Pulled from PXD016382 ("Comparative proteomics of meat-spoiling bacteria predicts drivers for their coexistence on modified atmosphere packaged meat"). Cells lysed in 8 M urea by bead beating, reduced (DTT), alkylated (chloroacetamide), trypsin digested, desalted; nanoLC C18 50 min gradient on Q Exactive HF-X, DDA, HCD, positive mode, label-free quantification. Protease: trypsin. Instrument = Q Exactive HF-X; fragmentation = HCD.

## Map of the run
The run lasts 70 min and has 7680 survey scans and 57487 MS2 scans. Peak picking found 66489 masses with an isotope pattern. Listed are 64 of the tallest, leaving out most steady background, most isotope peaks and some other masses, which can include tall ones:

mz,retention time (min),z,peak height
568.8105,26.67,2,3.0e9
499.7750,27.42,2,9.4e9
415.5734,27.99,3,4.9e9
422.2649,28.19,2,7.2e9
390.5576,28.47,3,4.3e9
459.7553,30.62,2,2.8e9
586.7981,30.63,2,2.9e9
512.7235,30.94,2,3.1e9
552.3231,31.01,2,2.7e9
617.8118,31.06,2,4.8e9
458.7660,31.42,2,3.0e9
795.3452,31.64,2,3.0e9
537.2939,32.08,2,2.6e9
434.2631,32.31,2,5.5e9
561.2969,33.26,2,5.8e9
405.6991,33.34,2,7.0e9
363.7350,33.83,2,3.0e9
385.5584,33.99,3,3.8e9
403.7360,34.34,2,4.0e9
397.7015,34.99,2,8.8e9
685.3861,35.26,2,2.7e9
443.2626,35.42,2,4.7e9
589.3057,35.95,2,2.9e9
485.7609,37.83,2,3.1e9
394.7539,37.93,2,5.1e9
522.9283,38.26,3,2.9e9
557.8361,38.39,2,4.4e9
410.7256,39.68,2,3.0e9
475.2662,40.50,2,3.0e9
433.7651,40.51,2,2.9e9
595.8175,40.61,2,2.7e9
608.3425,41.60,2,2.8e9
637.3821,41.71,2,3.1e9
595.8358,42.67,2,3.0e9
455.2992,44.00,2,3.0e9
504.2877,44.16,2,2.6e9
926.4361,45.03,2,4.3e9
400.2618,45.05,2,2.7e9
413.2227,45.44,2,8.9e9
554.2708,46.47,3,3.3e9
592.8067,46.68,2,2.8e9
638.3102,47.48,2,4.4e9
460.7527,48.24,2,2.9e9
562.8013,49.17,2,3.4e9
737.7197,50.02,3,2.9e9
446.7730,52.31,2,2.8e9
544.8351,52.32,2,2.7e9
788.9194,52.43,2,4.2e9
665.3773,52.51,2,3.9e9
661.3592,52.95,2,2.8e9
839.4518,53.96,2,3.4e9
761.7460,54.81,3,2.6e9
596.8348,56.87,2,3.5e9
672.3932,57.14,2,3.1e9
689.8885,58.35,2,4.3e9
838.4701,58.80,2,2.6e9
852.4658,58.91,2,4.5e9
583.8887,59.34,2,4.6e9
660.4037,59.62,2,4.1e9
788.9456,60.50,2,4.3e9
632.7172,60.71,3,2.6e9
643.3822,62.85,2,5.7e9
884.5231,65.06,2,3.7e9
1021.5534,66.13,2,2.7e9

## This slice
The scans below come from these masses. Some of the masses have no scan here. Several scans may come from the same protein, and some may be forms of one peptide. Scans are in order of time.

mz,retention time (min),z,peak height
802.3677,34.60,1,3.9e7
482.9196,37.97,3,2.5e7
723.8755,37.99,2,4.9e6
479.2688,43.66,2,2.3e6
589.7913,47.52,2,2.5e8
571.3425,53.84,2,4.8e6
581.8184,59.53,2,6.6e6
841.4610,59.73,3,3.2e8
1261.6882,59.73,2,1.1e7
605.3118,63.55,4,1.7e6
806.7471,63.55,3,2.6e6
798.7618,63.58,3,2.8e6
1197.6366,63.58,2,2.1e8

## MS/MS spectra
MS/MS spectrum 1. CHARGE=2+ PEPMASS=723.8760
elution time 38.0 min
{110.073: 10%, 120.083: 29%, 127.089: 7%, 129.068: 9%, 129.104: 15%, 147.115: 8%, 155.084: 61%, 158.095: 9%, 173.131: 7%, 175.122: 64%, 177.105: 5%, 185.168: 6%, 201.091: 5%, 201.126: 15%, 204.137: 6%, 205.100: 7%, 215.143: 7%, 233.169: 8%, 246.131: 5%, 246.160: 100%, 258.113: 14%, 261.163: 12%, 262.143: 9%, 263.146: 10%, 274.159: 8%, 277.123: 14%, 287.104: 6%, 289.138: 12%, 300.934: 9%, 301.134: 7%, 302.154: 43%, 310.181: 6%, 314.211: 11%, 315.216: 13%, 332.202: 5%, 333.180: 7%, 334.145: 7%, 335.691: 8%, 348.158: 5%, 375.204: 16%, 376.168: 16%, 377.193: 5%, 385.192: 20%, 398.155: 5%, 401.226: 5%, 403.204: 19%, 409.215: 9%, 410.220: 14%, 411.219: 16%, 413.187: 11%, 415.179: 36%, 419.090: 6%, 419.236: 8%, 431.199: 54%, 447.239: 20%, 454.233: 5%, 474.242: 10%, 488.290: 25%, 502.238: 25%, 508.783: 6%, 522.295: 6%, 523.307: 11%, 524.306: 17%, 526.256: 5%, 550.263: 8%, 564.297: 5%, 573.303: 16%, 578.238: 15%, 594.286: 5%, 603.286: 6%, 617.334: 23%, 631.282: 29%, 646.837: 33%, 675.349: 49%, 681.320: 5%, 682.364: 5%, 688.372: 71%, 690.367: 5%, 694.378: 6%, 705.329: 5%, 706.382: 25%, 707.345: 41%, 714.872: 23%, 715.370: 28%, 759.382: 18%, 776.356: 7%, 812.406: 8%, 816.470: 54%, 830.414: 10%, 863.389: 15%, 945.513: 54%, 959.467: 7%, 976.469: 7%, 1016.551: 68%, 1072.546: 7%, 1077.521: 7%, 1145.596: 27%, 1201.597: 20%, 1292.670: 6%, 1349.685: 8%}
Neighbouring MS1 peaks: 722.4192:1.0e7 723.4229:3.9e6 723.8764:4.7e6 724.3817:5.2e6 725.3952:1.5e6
Annotated peaks:
mz,ion
246.160,y2
688.372,y6
1016.551,y9
175.122,y1
155.084,b2
816.470,y7
431.199,b4
945.513,y8
675.349,y12^2
302.154,b3
646.837,y11^2
120.083,imm F
631.282,b6
715.370,parent-H2O^2 M+1
1145.596,y10
502.238,b5
488.290,y4
714.872,parent-H2O^2
617.334,y5
1201.597,b11
403.204,a4
759.382,b7
573.303,y10^2
375.204,y3
277.123,int. FE
413.187,b4-H2O
474.242,a5
830.414,b8
158.095,y1-NH3
1349.685,y12
274.159,a3
812.406,b8-H2O
334.145,int. GFE
959.467,b9
1072.546,b10
205.100,int. GF
127.089,a2
1292.670,y11
603.286,a6
508.783,y9^2
564.297,y10-H2O^2
177.105,int. GF-CO
348.158,int. FEA
201.091,int. EA
Ranking:
- PGFEAEKAELEAR - firm

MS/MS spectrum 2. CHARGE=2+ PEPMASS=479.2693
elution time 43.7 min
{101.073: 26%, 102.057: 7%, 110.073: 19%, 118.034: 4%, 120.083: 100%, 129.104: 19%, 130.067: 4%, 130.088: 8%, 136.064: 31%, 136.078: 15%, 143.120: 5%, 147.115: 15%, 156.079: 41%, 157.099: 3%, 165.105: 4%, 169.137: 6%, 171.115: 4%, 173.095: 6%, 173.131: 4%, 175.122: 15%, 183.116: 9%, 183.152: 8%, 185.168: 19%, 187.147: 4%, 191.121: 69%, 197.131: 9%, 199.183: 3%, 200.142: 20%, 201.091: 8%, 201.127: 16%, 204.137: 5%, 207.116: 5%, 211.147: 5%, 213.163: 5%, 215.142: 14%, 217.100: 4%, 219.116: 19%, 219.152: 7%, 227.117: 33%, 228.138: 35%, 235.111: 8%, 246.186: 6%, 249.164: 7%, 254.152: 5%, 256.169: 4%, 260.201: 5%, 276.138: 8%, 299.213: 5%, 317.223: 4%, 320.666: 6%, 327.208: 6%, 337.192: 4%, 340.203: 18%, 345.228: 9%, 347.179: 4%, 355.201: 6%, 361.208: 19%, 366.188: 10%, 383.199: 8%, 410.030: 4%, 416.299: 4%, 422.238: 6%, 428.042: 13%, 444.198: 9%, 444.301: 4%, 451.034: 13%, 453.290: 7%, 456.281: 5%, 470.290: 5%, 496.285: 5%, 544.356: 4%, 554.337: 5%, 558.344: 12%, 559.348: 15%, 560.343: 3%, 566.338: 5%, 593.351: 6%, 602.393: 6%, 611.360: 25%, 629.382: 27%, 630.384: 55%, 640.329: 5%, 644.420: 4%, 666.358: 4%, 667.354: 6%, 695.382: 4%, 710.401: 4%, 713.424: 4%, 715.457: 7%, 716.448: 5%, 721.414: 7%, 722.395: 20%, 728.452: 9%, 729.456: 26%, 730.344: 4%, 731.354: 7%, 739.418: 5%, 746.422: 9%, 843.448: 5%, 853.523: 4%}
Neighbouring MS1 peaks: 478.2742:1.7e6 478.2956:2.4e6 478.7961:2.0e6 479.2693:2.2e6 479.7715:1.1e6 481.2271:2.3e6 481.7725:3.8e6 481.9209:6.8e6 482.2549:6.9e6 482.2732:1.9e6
Annotated peaks:
mz,ion
120.083,imm F
191.121,a2
156.079,y1
227.117,y2
101.073,imm Q
611.360,y6
722.395,y7-NH3
361.208,y7-H2O^2
219.116,b2
110.073,imm H
340.203,y3
453.290,y4
721.414,y7-H2O
593.351,y6-H2O
739.418,y7
554.337,y5
347.179,b3
Ranking:
- AFQGTLLAH - firm

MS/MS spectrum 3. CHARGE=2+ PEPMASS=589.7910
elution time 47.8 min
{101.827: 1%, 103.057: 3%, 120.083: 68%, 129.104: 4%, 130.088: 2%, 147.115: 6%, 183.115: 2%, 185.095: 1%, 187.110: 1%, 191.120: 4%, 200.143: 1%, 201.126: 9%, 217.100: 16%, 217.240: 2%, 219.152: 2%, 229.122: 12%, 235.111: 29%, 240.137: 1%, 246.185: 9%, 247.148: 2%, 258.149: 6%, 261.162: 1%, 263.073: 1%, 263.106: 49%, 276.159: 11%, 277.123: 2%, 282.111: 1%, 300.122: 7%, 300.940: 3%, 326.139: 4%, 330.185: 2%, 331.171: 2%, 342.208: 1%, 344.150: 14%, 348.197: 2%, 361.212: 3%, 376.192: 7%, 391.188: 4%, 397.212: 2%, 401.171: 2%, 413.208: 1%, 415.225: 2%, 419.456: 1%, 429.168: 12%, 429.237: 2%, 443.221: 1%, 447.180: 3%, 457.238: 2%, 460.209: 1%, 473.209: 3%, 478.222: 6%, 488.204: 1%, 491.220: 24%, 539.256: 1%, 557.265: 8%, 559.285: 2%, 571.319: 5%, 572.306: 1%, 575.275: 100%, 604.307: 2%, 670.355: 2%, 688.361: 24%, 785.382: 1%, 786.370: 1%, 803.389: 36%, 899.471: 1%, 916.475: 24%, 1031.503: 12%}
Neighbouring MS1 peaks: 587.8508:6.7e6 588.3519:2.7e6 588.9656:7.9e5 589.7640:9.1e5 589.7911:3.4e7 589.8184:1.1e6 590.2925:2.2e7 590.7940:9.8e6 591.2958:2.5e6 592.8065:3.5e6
Annotated peaks:
mz,ion
575.275,y5
120.083,imm F
263.106,b2
803.389,y7
235.111,a2
916.475,y8
688.361,y6
491.220,b4
344.150,int. DID
1031.503,y9
429.168,int. PSDE
229.122,int. DI
276.159,y2
201.126,int. DI-CO
557.265,y5-H2O
376.192,b3
300.122,int. PSD
258.149,y2-H2O
478.222,y4
147.115,y1
391.188,y3
129.104,y1-H2O
473.209,b4-H2O
130.088,y1-NH3
604.307,b5
348.197,a3
670.355,y6-H2O
457.238,int. DIDI
460.209,y4-H2O
786.370,y7-NH3
282.111,int. PSD-H2O
342.208,int. IDI
185.095,int. PS
413.208,int. DIPS
785.382,y7-H2O
Ranking:
- FDIDIPSDEK - firm

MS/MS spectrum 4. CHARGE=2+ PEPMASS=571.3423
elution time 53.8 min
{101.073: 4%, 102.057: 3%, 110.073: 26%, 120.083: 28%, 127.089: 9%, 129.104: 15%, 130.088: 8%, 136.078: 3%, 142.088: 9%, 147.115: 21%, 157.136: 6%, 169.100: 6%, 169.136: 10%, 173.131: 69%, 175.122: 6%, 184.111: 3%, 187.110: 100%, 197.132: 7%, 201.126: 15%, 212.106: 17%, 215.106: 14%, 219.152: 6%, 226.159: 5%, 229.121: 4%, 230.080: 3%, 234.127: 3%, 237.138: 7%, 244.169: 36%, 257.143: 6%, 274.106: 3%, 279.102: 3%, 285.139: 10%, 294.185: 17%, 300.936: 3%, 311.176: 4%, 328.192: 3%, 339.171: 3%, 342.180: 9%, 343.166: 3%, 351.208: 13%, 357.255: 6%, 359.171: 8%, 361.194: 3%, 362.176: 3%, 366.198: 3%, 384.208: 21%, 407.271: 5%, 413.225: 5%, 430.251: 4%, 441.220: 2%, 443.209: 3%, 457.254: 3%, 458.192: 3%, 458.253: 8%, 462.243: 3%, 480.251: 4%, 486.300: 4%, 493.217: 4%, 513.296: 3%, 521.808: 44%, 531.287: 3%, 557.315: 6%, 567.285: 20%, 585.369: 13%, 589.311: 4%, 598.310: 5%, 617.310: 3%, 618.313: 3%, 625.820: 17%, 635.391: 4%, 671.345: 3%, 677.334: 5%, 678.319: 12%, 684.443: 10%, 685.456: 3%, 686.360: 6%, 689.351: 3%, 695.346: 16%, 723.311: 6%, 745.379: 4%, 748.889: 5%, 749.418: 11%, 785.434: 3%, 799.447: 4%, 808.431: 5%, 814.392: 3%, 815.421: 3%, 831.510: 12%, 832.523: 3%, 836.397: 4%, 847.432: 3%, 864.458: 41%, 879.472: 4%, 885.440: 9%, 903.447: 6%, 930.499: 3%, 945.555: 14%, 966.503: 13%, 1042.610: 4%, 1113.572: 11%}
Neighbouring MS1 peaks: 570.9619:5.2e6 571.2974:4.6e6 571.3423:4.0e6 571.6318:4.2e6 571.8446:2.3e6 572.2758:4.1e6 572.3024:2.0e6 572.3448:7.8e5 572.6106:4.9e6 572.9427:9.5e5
Annotated peaks:
mz,ion
521.808,y9^2
244.169,y2
120.083,imm F
147.115,y1
129.104,y1-H2O
945.555,y8
585.369,y5
831.510,y7
684.443,y6
169.136,a2
130.088,y1-NH3
197.132,b2
357.255,y3
686.360,int. PNFVVE
557.315,b5
226.159,y2-H2O
486.300,y4
311.176,b3
1042.610,y9
785.434,b7
328.192,int. VVE
513.296,y9-NH3^2
102.057,imm E
361.194,int. NFV
441.220,b4-NH3
Ranking:
- VPNFVVEIPK - firm

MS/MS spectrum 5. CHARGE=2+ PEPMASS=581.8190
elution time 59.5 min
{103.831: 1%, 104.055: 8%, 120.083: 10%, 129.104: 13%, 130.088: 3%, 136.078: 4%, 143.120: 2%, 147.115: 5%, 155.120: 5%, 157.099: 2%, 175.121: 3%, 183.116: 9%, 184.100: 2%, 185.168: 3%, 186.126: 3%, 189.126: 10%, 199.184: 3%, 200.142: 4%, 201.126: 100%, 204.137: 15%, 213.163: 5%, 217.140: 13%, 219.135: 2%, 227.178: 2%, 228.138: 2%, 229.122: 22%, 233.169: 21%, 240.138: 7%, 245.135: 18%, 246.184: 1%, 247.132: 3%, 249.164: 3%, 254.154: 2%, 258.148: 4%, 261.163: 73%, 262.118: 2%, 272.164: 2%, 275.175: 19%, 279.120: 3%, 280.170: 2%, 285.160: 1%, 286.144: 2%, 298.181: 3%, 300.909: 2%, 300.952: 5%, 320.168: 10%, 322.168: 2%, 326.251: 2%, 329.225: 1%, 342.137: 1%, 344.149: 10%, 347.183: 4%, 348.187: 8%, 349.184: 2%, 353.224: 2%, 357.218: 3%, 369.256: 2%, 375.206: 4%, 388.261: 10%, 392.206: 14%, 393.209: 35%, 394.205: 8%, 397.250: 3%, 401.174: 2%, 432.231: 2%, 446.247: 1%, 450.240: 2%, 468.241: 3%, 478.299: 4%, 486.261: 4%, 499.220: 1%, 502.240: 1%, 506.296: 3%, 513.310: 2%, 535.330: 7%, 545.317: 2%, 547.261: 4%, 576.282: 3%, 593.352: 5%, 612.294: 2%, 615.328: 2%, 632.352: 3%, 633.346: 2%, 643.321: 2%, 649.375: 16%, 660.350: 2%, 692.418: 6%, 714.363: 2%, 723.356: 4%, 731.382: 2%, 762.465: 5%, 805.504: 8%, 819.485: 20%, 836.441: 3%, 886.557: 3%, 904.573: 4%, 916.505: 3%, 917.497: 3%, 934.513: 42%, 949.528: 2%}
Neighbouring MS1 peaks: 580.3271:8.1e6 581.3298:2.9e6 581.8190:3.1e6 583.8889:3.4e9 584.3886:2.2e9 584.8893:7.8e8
Annotated peaks:
mz,ion
201.126,a2
261.163,int. FL
934.513,y9
229.122,b2
233.169,int. FL-CO
819.485,y8
275.175,y3
649.375,y6
204.137,y2
129.104,y1-H2O
344.149,b3
120.083,imm F
388.261,y4
535.330,y5
147.115,y1
762.465,y7
200.142,int. LN-CO
375.206,int. LNF
258.148,y3-NH3
186.126,y2-H2O
130.088,y1-NH3
916.505,y9-H2O
632.352,y6-NH3
401.174,b4
432.231,int. GLNF
286.144,int. LDG
228.138,int. LN
285.160,int. GLN
446.247,int. NFLA
Ranking:
- N(+0.98)LDGLNFLAGK - firm

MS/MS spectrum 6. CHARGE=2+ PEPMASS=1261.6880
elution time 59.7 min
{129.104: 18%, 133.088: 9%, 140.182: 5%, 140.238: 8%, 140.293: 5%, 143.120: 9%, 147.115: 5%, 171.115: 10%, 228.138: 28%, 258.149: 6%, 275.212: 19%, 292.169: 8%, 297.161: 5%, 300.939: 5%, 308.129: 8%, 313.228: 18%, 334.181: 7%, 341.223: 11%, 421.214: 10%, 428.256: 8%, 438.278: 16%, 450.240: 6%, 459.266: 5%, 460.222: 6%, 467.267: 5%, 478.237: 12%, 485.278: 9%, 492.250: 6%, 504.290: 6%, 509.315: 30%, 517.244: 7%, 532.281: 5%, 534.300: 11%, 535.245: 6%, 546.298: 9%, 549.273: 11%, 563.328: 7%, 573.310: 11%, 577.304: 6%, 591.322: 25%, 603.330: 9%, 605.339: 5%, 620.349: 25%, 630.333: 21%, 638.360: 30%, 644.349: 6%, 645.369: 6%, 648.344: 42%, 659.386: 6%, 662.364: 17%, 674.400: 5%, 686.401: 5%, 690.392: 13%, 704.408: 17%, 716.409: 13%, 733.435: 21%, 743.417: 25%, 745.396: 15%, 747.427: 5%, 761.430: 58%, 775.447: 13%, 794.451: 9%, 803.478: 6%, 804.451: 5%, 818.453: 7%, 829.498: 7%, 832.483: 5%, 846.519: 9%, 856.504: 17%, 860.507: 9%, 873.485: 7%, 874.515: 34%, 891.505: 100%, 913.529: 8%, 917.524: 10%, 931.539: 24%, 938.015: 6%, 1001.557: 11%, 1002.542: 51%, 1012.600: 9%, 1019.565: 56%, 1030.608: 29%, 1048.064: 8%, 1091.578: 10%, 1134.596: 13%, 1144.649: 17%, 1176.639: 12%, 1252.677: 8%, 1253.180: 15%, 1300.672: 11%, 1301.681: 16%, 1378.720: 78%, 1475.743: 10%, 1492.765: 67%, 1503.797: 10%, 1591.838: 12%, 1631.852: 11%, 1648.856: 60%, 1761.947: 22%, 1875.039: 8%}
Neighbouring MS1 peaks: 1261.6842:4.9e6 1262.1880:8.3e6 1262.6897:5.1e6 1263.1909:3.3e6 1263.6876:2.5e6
Annotated peaks:
mz,ion
891.505,y8
1378.720,y12
1492.765,y13
1648.856,y15
761.430,b8
1019.565,y9
1002.542,y9-NH3
648.344,b7
874.515,b9
509.315,y4
638.360,y5
1030.608,b11
228.138,b3
743.417,b8-H2O
620.349,y5-H2O
931.539,b10
1761.947,y16
733.435,a8
630.333,b7-H2O
275.212,y2
313.228,a4
129.104,y1-H2O
856.504,b9-H2O
1144.649,b12
438.278,y3
1253.180,parent-NH3^2
1134.596,y10
1176.639,y22^2
1591.838,y14
1001.557,y9-H2O
1631.852,b16
341.223,b4
421.214,int. LSGY
1091.578,y20^2
1503.797,b15
171.115,b2
1475.743,y13-NH3
485.278,b6
794.451,y7
1012.600,b11-H2O
846.519,a9
143.120,a2
1875.039,y17
913.529,b10-H2O
428.256,b5
308.129,int. SGY
1252.677,parent-H2O^2
1048.064,y19^2
292.169,int. YK
334.181,int. GYL
258.149,int. GLS
938.015,y17^2
492.250,int. EAYK
467.267,b6-H2O
147.115,y1
Ranking:
- AVGLSGYLLGVNPFDQPGVEAYKK - firm

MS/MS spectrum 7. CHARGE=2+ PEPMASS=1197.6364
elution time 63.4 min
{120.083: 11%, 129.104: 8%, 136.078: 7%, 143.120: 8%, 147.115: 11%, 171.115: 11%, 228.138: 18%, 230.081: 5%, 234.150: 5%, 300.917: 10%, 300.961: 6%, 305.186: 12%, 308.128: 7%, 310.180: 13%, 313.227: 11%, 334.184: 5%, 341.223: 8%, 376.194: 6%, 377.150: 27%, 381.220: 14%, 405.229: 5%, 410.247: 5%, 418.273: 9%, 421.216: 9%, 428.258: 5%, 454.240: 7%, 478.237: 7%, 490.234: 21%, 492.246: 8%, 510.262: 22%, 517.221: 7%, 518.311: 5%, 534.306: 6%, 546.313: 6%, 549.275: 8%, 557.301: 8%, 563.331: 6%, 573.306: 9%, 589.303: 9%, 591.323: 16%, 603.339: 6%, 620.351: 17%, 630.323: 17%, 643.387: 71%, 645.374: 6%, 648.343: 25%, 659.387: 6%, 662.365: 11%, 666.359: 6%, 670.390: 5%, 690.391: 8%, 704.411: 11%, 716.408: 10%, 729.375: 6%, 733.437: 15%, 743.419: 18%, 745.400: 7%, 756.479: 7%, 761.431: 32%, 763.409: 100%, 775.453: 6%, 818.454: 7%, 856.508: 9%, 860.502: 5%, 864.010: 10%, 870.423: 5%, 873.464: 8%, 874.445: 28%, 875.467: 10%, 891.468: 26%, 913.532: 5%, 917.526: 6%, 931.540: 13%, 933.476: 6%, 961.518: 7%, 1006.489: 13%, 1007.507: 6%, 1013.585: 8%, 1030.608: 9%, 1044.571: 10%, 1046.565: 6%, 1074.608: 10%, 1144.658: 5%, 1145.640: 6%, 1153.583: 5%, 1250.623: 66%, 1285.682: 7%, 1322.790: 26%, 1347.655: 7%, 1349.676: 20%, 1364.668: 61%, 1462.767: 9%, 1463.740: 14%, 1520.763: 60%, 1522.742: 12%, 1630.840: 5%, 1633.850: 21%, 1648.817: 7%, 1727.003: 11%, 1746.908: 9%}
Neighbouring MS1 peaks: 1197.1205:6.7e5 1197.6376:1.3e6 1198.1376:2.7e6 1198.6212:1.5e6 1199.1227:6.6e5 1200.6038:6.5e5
Relative to scan 6, the neutral mass is about 128.10 Da lighter. The peaks in common include scan 6's b4, b5, b7, b8, b10, b11, b12 and y1. Moved by the same mass: scan 6's y3 to 310.180 (y2 here), y4 to 381.220 (y3 here), y5 to 510.262 (y4 here), y7 to 666.359 (y6 here), y8 to 763.409 (y7 here).
Annotated peaks:
mz,ion
763.409,y7
1250.623,y11
1364.668,y12
1520.763,y14
761.431,b8
874.445,y8-NH3
891.468,y8
648.343,b7
510.262,y4
1633.850,y15
228.138,b3
743.419,b8-H2O
620.351,a7
591.323,y5-H2O
733.437,a8
381.220,y3
1463.740,y13
931.540,b10
310.180,y2
1006.489,y9
120.083,imm F
147.115,y1
171.115,b2
313.227,a4
421.216,int. LSGY
856.508,b9-H2O
1030.608,b11
129.104,y1-H2O
341.223,b4
143.120,a2
873.464,y8-H2O
308.128,int. SGY
136.078,imm Y
1347.655,y12-NH3
454.240,int. PGVEA
745.400,y7-H2O
666.359,y6
410.247,b5-H2O
334.184,int. GYL
1144.658,b12
913.532,b10-H2O
428.258,b5
Ranking:
- AVGLSGYLLGVNPFDQPGVEAYK - firm
Apparently also in the isolation window: NDFLVSAWLGTM(+15.99)GC(+57.02)ALPGAIASK/2 at m/z 1198.11, with b2 230.081, y2 234.150, y3 305.186, b3 377.150, y4 418.273, b4 490.234, b5 589.303, y7 643.387, y11 1044.571, y14 1349.676, y15 1462.767

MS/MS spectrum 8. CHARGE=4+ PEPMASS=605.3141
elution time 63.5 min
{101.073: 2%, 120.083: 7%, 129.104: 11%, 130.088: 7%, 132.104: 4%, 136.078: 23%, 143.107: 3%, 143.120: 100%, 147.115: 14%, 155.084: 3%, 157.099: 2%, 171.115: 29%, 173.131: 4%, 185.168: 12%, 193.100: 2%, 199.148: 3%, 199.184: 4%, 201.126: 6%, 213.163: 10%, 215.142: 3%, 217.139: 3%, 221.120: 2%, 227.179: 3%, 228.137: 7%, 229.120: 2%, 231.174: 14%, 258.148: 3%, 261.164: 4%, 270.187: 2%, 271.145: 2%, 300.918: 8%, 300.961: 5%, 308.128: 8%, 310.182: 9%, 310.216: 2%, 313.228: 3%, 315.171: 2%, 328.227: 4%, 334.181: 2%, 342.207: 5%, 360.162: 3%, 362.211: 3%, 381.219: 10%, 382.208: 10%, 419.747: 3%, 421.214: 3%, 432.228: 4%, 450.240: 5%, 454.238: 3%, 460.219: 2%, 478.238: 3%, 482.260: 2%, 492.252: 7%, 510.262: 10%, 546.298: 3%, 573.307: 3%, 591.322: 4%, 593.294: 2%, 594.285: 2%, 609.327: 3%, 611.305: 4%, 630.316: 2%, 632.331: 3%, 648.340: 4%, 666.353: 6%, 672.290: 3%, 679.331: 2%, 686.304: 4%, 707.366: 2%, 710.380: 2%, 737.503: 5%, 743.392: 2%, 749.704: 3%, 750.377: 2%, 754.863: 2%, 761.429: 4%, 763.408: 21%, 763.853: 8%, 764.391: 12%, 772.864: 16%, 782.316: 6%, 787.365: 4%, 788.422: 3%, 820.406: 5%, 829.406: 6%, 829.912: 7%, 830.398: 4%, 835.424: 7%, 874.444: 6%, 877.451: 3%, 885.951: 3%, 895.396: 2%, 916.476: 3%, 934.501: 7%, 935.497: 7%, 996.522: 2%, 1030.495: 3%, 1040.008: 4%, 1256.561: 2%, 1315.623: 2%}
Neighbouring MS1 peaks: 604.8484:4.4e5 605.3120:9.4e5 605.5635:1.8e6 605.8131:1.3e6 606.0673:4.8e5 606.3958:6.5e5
Against scan 7, this peptide measures about 23.97 Da heavier. Recurring here: that scan's b7, b8, y1, y2, y3, y4, y6 and y7.
Annotated peaks:
mz,ion
143.120,a2
171.115,b2
136.078,imm Y
763.408,y7
772.864,y14^2
147.115,y1
129.104,y1-H2O
381.219,y3
510.262,y4
382.208,y7^2
310.182,y2
308.128,int. SGY
763.853,y14-H2O^2
228.137,b3
492.252,y4-H2O
120.083,imm F
130.088,y1-NH3
829.912,y15^2 M+1
829.406,y15^2
666.353,y6
201.126,int. LS
874.444,y8-NH3
820.406,y15-H2O^2
648.340,b7
761.429,b8
199.184,int. LL-CO
173.131,int. LS-CO
591.322,y5-H2O
686.304,y12-NH3^2
609.327,y5
421.214,int. LSGY
258.148,int. GLS
227.179,int. LL
1030.495,y19-H2O^2
155.084,int. PG
885.951,y16^2
454.238,int. PGVEA
157.099,int. VG
101.073,imm Q
315.171,int. GLSG
1256.561,y11-H2O
271.145,int. GVN
270.187,int. VGL
229.120,int. VE
334.181,int. GYL
Ranking:
- AVGLSGYLLGVNPFDQPGVEAYK and an aluminium ion in place of three protons (+23.958 Da), position not fixed by the fragments - good

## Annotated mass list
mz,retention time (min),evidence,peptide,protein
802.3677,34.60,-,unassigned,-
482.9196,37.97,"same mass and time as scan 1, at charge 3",PGFEAEKAELEAR,pgi
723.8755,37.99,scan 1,PGFEAEKAELEAR,pgi
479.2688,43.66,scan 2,AFQGTLLAH,pgi
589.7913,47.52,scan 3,FDIDIPSDEK,pgi
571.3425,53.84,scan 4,VPNFVVEIPK,pgi
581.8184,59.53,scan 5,N(+0.98)LDGLNFLAGK,pgi
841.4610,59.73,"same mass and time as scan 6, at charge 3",AVGLSGYLLGVNPFDQPGVEAYKK,pgi
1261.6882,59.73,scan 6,AVGLSGYLLGVNPFDQPGVEAYKK,pgi
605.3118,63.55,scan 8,AVGLSGYLLGVNPFDQPGVEAYK with an aluminium ion in place of three protons (+23.958 Da) (unlocalised),pgi
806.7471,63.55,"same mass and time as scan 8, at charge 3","AVGLSGYLLGVNPFDQPGVEAYK plus an aluminium ion in place of three protons (+23.958 Da), site not determined",pgi
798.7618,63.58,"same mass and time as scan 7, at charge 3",AVGLSGYLLGVNPFDQPGVEAYK,pgi
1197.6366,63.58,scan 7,AVGLSGYLLGVNPFDQPGVEAYK,pgi

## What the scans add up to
- Scans 1, 2, 3, 4, 5, 6, 7 and 8: 7 peptides of Glucose-6-phosphate isomerase (pgi, A0A1D2LA04). These scans cover residues 336-356, 365-373, 378-387, 403-426 and 435-447 of its 450 residues.